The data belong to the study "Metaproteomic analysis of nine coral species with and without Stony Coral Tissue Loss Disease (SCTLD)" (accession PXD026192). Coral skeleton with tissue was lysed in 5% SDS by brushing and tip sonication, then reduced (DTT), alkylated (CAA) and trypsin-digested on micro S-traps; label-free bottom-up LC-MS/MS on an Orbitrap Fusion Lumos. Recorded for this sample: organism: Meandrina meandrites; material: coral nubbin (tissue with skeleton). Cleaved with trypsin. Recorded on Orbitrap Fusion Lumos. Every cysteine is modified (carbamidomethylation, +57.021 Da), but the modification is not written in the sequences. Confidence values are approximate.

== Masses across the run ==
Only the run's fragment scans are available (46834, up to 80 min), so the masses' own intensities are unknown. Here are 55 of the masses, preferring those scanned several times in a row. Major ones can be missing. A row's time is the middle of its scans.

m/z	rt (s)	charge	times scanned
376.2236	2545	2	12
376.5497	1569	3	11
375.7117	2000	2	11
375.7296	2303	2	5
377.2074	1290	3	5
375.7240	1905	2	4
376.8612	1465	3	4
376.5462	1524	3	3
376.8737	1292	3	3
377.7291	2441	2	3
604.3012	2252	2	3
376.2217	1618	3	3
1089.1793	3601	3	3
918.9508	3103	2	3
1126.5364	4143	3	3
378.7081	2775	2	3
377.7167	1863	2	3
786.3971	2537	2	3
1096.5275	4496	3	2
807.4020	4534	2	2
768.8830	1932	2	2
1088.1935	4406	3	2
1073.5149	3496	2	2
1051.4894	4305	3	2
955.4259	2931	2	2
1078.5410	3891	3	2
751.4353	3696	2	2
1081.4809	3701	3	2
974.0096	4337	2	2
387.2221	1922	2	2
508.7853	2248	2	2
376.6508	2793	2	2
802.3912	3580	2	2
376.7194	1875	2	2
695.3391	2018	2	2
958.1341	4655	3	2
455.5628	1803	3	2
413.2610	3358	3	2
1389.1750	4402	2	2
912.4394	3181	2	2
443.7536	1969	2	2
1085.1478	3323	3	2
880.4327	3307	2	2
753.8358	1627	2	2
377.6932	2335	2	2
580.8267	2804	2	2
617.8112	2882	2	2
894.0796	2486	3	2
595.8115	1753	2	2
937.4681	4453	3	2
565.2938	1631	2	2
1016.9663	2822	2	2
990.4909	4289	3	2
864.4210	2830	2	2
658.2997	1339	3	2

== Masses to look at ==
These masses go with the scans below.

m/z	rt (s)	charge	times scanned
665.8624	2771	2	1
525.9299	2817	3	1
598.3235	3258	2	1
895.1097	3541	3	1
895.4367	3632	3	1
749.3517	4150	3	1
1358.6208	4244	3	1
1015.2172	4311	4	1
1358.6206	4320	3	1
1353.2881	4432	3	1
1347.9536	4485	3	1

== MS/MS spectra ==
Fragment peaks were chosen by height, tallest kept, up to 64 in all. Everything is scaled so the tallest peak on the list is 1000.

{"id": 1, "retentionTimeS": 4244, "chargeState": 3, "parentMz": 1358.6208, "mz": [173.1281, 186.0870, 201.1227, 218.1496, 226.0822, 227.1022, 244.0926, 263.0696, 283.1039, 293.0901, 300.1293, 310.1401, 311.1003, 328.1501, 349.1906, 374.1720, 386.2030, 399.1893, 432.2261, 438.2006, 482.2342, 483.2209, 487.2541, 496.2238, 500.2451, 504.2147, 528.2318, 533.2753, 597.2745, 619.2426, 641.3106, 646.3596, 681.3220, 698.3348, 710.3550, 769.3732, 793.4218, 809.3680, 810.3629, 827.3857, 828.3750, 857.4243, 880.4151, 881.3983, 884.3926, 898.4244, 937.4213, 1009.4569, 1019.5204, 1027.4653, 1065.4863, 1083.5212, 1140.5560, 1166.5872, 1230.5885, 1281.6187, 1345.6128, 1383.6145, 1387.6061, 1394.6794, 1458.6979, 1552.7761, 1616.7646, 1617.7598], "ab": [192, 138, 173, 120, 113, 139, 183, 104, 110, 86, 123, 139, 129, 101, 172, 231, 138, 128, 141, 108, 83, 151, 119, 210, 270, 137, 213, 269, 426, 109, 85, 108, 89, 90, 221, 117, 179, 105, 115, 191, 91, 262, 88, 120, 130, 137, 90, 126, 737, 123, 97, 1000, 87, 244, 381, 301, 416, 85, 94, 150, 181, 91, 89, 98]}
Peak annotations: 218.1496 = y2 +AK, 349.1906 = y3 +M, 496.2238 = y4 +M[Oxidation], 597.2745 = y5 +T, 710.3550 = y6 +L, 857.4243 = y7 +F, 1083.5212 = y9 +PE, 1230.5885 = y10 +F, 1345.6128 = y11 +D, 1458.6979 = y12 +I, 1616.7646 = y14 +GT, 201.1227 = b2 +SL, 386.2030 = b4 +GQ, 500.2451 = b5 +N, 827.3857 = b8 +PTE, 898.4244 = b9 +A, 1027.4653 = b10 +E, 1140.5560 = b11 +L, 432.2261 = y4-CH4SO, 533.2753 = y5-CH4SO, 646.3596 = y6-CH4SO, 793.4218 = y7-CH4SO, 1019.5204 = y9-CH4SO, 1166.5872 = y10-CH4SO, 1281.6187 = y11-CH4SO, 1552.7761 = y14-CH4SO, 482.2342 = b5-H2O, 483.2209 = b5-NH3, 681.3220 = b7-NH3, 810.3629 = b8-NH3, 880.4151 = b9-H2O, 881.3983 = b9-NH3, 1009.4569 = b10-H2O, 173.1281 = a2, 186.0870 = int(GQ), 227.1022 = int(PE), 244.0926 = int(QD), 263.0696 = int(DM[Oxidation]), 300.1293 = int(GQN), 310.1401 = int(PTE-H2O), 328.1501 = int(PTE), 374.1720 = int(FPE), 399.1893 = int(PTEA), 487.2541 = int(PEFL), 504.2147 = int(LQDM[Oxidation]), 528.2318 = int(PTEAE), 641.3106 = int(PTEAEL), 1617.7598 = y14 13C
Suggested sequence: SLGQNPTEAELQDM[Oxidation]INEVDADGNGTIDFPEFLTM[Oxidation]MAK
Assignment confidence: highly likely
Alternatives: SLGQNPTEAELQDM[Oxidation]INEVDADGNGTIDFPEFLTMM[Oxidation]AK - less likely
Localization is not certain.

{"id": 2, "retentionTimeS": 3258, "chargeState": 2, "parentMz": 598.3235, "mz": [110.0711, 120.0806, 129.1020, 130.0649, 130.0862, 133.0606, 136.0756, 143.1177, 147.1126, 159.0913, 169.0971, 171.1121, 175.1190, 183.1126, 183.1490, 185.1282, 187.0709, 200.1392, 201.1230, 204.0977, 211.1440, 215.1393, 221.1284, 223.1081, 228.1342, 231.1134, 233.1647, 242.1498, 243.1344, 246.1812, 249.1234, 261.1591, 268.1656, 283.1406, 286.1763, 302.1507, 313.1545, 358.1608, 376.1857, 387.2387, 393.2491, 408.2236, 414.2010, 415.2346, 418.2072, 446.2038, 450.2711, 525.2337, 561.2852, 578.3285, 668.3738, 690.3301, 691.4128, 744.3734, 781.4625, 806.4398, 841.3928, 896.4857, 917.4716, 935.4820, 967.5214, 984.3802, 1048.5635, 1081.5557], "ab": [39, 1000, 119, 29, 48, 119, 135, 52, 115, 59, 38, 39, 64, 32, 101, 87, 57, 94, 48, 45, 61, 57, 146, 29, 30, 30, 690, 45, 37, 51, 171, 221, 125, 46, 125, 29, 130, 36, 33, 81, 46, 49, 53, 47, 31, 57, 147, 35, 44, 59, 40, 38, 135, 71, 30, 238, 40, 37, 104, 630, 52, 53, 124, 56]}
Peak annotations: 147.1126 = y1 +K, 246.1812 = y2 +V, 393.2491 = y3 +F, 450.2711 = y4 +G, 578.3285 = y5 +Q, 691.4128 = y6 +L, 806.4398 = y7 +D, 935.4820 = y8 +E, 1048.5635 = y9 +L, 261.1591 = b2 +FL, 129.1020 = y1-H2O, 130.0862 = y1-NH3, 917.4716 = y8-H2O, 233.1647 = a2, 215.1393 = int(LE-CO), 242.1498 = int(LQ), 243.1344 = int(LE), 358.1608 = int(LED), 120.0806 = F immonium
Suggested sequence: FLEDLQGFVK
Assignment confidence: almost certain
Probably co-isolated: LGQDLFLFNK, 2+, precursor 597.83. Ions: 171.1121 = b2, 408.2236 = y3, 414.2010 = b4, 668.3738 = y5, 781.4625 = y6, 896.4857 = y7

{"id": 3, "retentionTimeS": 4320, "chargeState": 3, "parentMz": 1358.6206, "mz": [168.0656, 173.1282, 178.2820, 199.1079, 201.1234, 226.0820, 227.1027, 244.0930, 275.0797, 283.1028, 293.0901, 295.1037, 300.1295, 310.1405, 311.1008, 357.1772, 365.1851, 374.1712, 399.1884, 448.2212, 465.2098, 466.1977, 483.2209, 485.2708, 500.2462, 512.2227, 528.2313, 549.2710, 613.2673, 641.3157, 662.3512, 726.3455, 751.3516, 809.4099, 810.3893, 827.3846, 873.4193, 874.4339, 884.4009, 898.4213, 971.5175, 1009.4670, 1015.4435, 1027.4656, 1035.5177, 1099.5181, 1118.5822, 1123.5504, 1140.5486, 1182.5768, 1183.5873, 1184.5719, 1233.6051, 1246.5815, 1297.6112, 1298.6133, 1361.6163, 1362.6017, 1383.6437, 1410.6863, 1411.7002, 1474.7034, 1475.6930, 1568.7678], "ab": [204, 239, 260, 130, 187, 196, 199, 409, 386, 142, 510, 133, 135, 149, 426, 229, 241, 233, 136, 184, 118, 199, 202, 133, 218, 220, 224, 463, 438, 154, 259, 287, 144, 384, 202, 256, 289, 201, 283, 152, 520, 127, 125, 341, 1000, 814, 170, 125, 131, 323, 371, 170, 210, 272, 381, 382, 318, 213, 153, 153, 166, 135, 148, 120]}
The same precursor as scan 1. A modification may sit on another residue here, which would move the fragments between the two sites. Shared peaks include scan 1's b2, b5, b8, b9, b10 and b11.
Peak annotations: 365.1851 = y3 +M[Oxidation]AK, 512.2227 = y4 +M[Oxidation], 613.2673 = y5 +T, 726.3455 = y6 +L, 873.4193 = y7 +F, 1099.5181 = y9 +PE, 1246.5815 = y10 +F, 1361.6163 = y11 +D, 1474.7034 = y12 +I, 201.1234 = b2 +SL, 500.2462 = b5 +GQN, 827.3846 = b8 +PTE, 898.4213 = b9 +A, 1027.4656 = b10 +E, 1140.5486 = b11 +L, 1383.6437 = b13 +QD, 448.2212 = y4-CH4SO, 549.2710 = y5-CH4SO, 662.3512 = y6-CH4SO, 1035.5177 = y9-CH4SO, 1297.6112 = y11-CH4SO, 1568.7678 = y14-CH4SO, 483.2209 = b5-NH3, 1009.4670 = b10-H2O, 173.1282 = a2, 244.0930 = int(ADG), 300.1295 = int(GQN), 357.1772 = int(LQD), 374.1712 = int(FPE), 399.1884 = int(PTEA), 528.2313 = int(PTEAE), 641.3157 = int(PTEAEL), 1298.6133 = y11-CH4SO 13C
Suggested sequence: SLGQNPTEAELQDMINEVDADGNGTIDFPEFLTM[Oxidation]M[Oxidation]AK
Assignment confidence: highly likely

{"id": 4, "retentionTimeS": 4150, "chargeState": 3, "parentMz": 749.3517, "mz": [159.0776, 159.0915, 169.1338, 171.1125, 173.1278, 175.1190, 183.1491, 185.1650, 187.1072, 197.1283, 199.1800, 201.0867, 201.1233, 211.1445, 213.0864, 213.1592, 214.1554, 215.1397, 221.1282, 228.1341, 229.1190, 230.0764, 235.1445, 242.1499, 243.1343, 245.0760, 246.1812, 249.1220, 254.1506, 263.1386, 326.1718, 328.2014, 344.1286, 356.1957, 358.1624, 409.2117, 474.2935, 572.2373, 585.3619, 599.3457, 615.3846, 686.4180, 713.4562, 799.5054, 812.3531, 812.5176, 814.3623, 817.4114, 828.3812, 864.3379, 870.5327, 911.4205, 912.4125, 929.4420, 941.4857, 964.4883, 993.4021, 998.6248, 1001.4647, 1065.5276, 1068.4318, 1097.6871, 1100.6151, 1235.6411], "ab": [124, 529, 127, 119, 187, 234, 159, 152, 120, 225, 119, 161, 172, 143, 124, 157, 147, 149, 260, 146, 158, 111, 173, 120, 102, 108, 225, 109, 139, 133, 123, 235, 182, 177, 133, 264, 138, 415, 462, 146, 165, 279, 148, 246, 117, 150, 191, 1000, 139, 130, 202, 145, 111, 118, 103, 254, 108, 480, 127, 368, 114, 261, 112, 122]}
Peak annotations: 246.1812 = y2 +VK, 474.2935 = y4 +LD, 817.4114 = y7 +PMD, 409.2117 = y7(2+), 964.4883 = y8 +F, 1065.5276 = y9 +T, 1235.6411 = y11 +GI, 201.0867 = b2 +EA, 864.3379 = b8, 1068.4318 = b10 +FG, 993.4021 = b9-H2O, 344.1286 = int(PMD), 572.2373 = int(PMDLD)
Suggested sequence: EAFTDADNFGITFPMDLDVK
Assignment confidence: highly likely

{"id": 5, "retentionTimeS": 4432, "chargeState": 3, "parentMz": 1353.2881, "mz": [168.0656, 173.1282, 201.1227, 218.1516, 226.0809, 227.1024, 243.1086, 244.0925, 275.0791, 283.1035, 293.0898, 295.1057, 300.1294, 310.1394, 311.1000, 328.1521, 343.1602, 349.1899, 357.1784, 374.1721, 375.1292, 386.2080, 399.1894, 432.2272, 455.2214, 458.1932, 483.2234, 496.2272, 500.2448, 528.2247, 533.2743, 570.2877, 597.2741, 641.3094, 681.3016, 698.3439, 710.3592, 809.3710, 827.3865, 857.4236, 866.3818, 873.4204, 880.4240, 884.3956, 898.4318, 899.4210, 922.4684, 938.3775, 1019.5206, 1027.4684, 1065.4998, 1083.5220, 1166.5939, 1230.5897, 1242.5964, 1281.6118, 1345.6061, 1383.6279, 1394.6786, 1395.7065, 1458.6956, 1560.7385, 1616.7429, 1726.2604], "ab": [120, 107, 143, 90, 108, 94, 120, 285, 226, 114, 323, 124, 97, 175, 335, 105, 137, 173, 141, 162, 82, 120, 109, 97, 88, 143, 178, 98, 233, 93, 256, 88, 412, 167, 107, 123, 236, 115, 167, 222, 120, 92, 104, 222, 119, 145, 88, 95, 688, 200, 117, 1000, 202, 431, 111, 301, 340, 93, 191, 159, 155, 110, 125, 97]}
Against scan 3, the neutral mass is about 16.00 Da lighter. Recurring here: scan 3's b2, b5, b8, b9, b10 and b13. Shifted by that mass: that scan's y3 to 349.1899, y4 to 496.2272, y5 to 597.2741, y6 to 710.3592, y7 to 857.4236.
Peak annotations: 218.1516 = y2 +AK, 349.1899 = y3 +M, 496.2272 = y4 +M[Oxidation], 597.2741 = y5 +T, 710.3592 = y6 +L, 857.4236 = y7 +F, 1083.5220 = y9 +PE, 1230.5897 = y10 +F, 1345.6061 = y11 +D, 1458.6956 = y12 +I, 1616.7429 = y14 +GT, 201.1227 = b2 +SL, 386.2080 = b4 +GQ, 500.2448 = b5 +N, 698.3439 = b7 +PT, 827.3865 = b8 +E, 898.4318 = b9 +A, 1027.4684 = b10 +E, 1383.6279 = b13 +LQD, 432.2272 = y4-CH4SO, 533.2743 = y5-CH4SO, 922.4684 = y8-CH4SO, 1019.5206 = y9-CH4SO, 1065.4998 = y9-H2O, 1166.5939 = y10-CH4SO, 1281.6118 = y11-CH4SO, 483.2234 = b5-NH3, 809.3710 = b8-H2O, 880.4240 = b9-H2O, 173.1282 = a2, 227.1024 = int(PE), 243.1086 = int(QN), 244.0925 = int(QD), 300.1294 = int(GQN), 310.1394 = int(PTE-H2O), 328.1521 = int(PTE), 343.1602 = int(NEV), 357.1784 = int(LQD), 374.1721 = int(FPE), 399.1894 = int(PTEA), 641.3094 = int(PTEAEL)
Suggested sequence: SLGQNPTEAELQDMINEVDADGNGTIDFPEFLTM[Oxidation]MAK
Assignment confidence: highly likely

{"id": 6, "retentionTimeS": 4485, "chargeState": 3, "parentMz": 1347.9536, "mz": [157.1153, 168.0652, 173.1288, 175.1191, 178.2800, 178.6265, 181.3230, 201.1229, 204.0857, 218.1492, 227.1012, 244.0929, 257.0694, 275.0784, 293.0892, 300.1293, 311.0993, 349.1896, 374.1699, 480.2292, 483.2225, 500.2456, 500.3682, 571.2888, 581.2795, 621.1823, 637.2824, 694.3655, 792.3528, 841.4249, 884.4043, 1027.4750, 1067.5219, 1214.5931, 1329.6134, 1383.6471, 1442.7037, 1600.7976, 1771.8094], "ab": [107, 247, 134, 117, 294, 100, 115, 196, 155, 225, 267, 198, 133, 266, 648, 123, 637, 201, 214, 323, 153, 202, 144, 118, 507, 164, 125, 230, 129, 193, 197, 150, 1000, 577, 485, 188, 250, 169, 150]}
Relative to scan 5, this peptide measures about 16.00 Da lighter. Shared peaks include scan 5's b2, b5, b10, b13, y2 and y3. Shifted by that mass: scan 5's y4 to 480.2292, y5 to 581.2795, y6 to 694.3655, y7 to 841.4249, y9 to 1067.5219.
Peak annotations: 218.1492 = y2 +AK, 349.1896 = y3 +M, 480.2292 = y4 +M, 581.2795 = y5 +T, 694.3655 = y6 +L, 841.4249 = y7 +F, 1067.5219 = y9 +PE, 1214.5931 = y10 +F, 1329.6134 = y11 +D, 1442.7037 = y12 +I, 1600.7976 = y14 +GT, 1771.8094 = y16 +GN, 201.1229 = b2 +SL, 500.2456 = b5 +GQN, 1027.4750 = b10, 1383.6471 = b13 +LQD, 483.2225 = b5-NH3, 173.1288 = a2, 227.1012 = int(PE), 244.0929 = int(QD), 300.1293 = int(GQN), 374.1699 = int(FPE)
Suggested sequence: SLGQNPTEAELQDMINEVDADGNGTIDFPEFLTMMAK
Assignment confidence: highly likely

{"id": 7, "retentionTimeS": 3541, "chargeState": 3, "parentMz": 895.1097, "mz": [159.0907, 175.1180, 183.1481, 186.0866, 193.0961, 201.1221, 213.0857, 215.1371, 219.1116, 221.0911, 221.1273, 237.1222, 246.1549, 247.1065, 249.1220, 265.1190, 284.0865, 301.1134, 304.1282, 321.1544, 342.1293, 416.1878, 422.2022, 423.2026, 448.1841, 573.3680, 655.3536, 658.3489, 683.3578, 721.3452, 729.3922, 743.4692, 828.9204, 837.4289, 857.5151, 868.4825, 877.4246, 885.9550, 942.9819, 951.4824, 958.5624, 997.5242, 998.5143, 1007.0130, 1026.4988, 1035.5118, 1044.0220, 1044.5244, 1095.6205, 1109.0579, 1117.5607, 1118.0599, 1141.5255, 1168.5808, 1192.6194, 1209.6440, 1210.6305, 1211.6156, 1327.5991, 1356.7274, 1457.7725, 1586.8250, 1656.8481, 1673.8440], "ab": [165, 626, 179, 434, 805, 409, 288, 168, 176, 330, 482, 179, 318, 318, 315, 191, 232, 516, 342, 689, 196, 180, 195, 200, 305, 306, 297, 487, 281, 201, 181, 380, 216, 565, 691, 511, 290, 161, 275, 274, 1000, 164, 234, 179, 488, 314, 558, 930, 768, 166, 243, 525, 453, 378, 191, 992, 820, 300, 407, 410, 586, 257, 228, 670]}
Peak annotations: 175.1180 = y1 +R, 246.1549 = y2 +A, 573.3680 = y5 +TLI, 743.4692 = y7 +GL, 857.5151 = y8 +N, 958.5624 = y9 +T, 1095.6205 = y10 +H, 1356.7274 = y12 +FN, 1457.7725 = y13 +T, 729.3922 = y13(2+), 1586.8250 = y14 +E, 1673.8440 = y15 +S, 837.4289 = y15(2+), 951.4824 = y17(2+) +DI, 1044.0220 = y19(2+) +GQ, 1117.5607 = y20(2+) +F, 186.0866 = b3 +GAG, 828.9204 = y15-NH3(2+), 1035.5118 = y19-NH3(2+), 193.0961 = int(GY-CO), 201.1221 = int(IS), 215.1371 = int(LT), 221.0911 = int(GY), 221.1273 = int(TF-CO), 237.1222 = int(YT-CO), 247.1065 = int(YT-H2O), 249.1220 = int(TF), 265.1190 = int(YT), 301.1134 = int(GQD), 1044.5244 = y19(2+) 13C, 1118.0599 = y20(2+) 13C
Suggested sequence: GAGYTFGQDISETFNHTNGLTLIAR
Assignment confidence: almost certain

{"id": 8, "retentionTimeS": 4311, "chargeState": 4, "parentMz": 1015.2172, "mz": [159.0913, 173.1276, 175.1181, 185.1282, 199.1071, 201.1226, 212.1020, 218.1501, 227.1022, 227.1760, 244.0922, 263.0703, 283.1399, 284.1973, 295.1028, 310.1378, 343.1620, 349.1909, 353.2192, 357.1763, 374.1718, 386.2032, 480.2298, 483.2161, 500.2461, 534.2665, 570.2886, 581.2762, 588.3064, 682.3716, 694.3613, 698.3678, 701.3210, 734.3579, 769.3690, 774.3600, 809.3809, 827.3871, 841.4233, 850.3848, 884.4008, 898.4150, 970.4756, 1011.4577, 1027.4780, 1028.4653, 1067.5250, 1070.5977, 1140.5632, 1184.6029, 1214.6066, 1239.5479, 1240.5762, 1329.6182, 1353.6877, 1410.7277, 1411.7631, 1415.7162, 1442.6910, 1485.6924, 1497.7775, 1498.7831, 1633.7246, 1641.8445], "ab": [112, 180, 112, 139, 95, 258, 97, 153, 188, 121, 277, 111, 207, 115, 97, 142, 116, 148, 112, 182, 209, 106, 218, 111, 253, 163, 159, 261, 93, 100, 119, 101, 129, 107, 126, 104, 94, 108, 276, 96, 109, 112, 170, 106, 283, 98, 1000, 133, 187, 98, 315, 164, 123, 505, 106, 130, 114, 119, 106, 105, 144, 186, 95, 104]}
Same neutral mass as scan 5, at another charge, but 2 min earlier. A modification may sit on another residue here, which would move the fragments between the two sites. Recurring here: that scan's b2, b4, b5, b8, b9, b10, y2 and y3.
Peak annotations: 218.1501 = y2 +AK, 349.1909 = y3 +M, 480.2298 = y4 +M, 581.2762 = y5 +T, 694.3613 = y6 +L, 841.4233 = y7 +F, 970.4756 = y8 +E, 1067.5250 = y9 +P, 534.2665 = y9(2+), 1214.6066 = y10 +F, 1329.6182 = y11 +D, 1442.6910 = y12 +I, 201.1226 = b2 +SL, 386.2032 = b4 +GQ, 500.2461 = b5 +N, 827.3871 = b8 +PTE, 898.4150 = b9 +A, 1027.4780 = b10 +E, 1140.5632 = b11 +L, 1028.4653 = y19-NH3(2+), 483.2161 = b5-NH3, 809.3809 = b8-H2O, 173.1276 = a2, 199.1071 = int(PT), 212.1020 = int(NP), 227.1022 = int(PE), 244.0922 = int(QD), 263.0703 = int(DM[Oxidation]), 343.1620 = int(NEV), 357.1763 = int(LQD), 374.1718 = int(FPE), 588.3064 = int(PEFLT)
Suggested sequence: SLGQNPTEAELQDM[Oxidation]INEVDADGNGTIDFPEFLTMMAK
Assignment confidence: almost certain

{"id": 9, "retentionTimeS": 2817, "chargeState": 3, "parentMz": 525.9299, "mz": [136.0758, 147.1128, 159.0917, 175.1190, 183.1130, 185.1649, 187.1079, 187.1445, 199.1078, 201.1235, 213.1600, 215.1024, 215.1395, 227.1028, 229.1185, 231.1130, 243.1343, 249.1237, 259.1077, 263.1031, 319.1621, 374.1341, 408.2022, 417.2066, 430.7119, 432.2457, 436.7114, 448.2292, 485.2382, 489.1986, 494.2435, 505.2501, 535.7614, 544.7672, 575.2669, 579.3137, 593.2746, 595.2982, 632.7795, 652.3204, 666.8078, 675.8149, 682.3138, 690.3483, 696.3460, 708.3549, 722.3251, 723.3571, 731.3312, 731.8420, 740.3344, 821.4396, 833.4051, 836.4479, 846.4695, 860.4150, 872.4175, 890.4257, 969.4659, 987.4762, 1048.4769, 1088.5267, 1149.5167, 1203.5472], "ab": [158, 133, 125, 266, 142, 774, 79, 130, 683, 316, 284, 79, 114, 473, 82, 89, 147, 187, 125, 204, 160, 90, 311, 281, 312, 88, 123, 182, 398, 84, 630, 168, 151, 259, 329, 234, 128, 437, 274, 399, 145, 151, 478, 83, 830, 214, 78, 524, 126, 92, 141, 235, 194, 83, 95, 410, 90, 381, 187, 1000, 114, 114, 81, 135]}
Peak annotations: 175.1190 = y1 +R, 448.2292 = y3 +WS, 505.2501 = y4 +G, 652.3204 = y5 +F, 723.3571 = y6 +A, 860.4150 = y7 +H, 430.7119 = y7(2+), 1048.4769 = y9 +GM, 1149.5167 = y10 +T, 575.2669 = y10(2+), 632.7795 = y11(2+) +D, 682.3138 = y12(2+) +V, 731.8420 = y13(2+) +V, 213.1600 = b2 +LV, 185.1649 = a2, 159.0917 = W immonium
Suggested sequence: LVVDTGMHAFGWSR
Assignment confidence: almost certain

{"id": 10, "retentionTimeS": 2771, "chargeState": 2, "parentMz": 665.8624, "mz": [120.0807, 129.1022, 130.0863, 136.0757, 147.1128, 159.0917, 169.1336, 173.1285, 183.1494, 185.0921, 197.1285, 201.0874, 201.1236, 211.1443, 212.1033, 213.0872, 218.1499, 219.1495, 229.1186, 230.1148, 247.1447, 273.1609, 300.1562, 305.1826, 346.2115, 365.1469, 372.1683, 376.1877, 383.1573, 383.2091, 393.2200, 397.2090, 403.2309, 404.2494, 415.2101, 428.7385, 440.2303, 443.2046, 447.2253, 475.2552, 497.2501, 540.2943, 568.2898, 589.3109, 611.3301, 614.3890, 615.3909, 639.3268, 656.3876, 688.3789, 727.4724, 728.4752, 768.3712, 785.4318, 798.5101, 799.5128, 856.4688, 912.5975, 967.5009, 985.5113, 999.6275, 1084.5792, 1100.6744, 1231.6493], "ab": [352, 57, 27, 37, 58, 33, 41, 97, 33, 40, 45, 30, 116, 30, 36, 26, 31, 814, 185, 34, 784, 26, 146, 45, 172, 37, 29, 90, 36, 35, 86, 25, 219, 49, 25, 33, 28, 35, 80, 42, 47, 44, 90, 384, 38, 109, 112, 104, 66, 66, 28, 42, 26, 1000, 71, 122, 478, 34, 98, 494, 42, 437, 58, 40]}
Peak annotations: 147.1128 = y1 +K, 218.1499 = y2 +A, 403.2309 = y5 +GGA, 589.3109 = y6 +W, 688.3789 = y7 +V, 785.4318 = y8 +P, 393.2200 = y8(2+), 856.4688 = y9 +A, 428.7385 = y9(2+), 1084.5792 = y11 +VE, 1231.6493 = y12 +F, 247.1447 = b2 +VF, 346.2115 = b3 +V, 475.2552 = b4 +E, 985.5113 = b9, 129.1022 = y1-H2O, 130.0863 = y1-NH3, 201.1236 = y2-NH3, 967.5009 = b9-H2O, 219.1495 = a2, 169.1336 = int(PV-CO), 197.1285 = int(PV), 201.0874 = int(EA), 229.1186 = int(VE), 300.1562 = int(VEA), 372.1683 = int(WGGA), 376.1877 = int(FVE), 383.2091 = int(PVW), 397.2090 = int(VEAP), 440.2303 = int(PVWG), 447.2253 = int(FVEA), 497.2501 = int(PVWGG), 568.2898 = int(PVWGGA), 120.0807 = F immonium, 159.0917 = W immonium
Suggested sequence: VFVEAPVWGGAAK
Assignment confidence: almost certain

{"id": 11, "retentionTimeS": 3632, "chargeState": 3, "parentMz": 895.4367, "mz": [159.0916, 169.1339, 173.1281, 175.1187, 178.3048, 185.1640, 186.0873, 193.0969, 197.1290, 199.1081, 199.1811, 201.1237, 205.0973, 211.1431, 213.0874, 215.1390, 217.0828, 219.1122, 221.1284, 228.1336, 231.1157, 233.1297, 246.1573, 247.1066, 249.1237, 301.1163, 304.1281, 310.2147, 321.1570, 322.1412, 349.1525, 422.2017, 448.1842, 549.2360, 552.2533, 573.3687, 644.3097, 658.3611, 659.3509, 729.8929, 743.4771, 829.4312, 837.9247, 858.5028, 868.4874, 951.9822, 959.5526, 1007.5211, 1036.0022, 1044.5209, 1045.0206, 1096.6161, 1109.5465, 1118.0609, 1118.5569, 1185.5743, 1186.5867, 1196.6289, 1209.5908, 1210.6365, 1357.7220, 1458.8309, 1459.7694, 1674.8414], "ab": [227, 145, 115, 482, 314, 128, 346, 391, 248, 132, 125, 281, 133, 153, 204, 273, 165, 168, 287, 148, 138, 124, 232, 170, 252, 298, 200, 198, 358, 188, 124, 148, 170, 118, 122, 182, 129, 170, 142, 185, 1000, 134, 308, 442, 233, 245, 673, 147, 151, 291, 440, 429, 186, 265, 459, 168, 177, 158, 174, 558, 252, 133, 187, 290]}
Against scan 7, the neutral mass is about 0.98 Da heavier. Shared peaks include that scan's b3, y1, y2, y5 and y7. Shifted by that mass, divided by the ion's charge: that scan's y8 to 858.5028, y9 to 959.5526, y10 to 1096.6161, y12 to 1357.7220, y13(2+) to 729.8929.
Peak annotations: 175.1187 = y1 +R, 246.1573 = y2 +A, 573.3687 = y5 +TLI, 743.4771 = y7 +GL, 858.5028 = y8 +N[Deamidated], 959.5526 = y9 +T, 1096.6161 = y10 +H, 1357.7220 = y12 +FN, 729.8929 = y13(2+) +T, 1674.8414 = y15 +SE, 837.9247 = y15(2+), 951.9822 = y17(2+) +DI, 1044.5209 = y19(2+) +GQ, 1118.0609 = y20(2+) +F, 186.0873 = b3 +GAG, 349.1525 = b4 +Y, 1036.0022 = y19-NH3(2+), 1109.5465 = y20-NH3(2+), 321.1570 = a4, 173.1281 = int(IS-CO), 197.1290 = int(LT-H2O), 201.1237 = int(IS), 205.0973 = int(FG), 215.1390 = int(LT), 217.0828 = int(SE), 221.1284 = int(TF-CO), 249.1237 = int(TF), 301.1163 = int(GQD), 304.1281 = int(GYT-H2O), 322.1412 = int(GYT), 448.1842 = int(FGQD), 1045.0206 = y19(2+) 13C, 1118.5569 = y20(2+) 13C
Suggested sequence: GAGYTFGQDISETFNHTN[Deamidated]GLTLIAR
Assignment confidence: almost certain

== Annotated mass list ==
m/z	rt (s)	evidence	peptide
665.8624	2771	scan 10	VFVEAPVWGGAAK
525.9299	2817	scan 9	LVVDTGMHAFGWSR
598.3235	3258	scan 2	FLEDLQGFVK
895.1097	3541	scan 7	GAGYTFGQDISETFNHTNGLTLIAR
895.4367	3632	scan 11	GAGYTFGQDISETFNHTN[Deamidated]GLTLIAR
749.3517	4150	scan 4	EAFTDADNFGITFPMDLDVK
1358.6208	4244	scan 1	SLGQNPTEAELQDM[Oxidation]INEVDADGNGTIDFPEFLTM[Oxidation]MAK (site uncertain)
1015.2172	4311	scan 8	SLGQNPTEAELQDM[Oxidation]INEVDADGNGTIDFPEFLTMMAK
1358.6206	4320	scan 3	SLGQNPTEAELQDMINEVDADGNGTIDFPEFLTM[Oxidation]M[Oxidation]AK
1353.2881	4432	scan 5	SLGQNPTEAELQDMINEVDADGNGTIDFPEFLTM[Oxidation]MAK
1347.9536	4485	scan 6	SLGQNPTEAELQDMINEVDADGNGTIDFPEFLTMMAK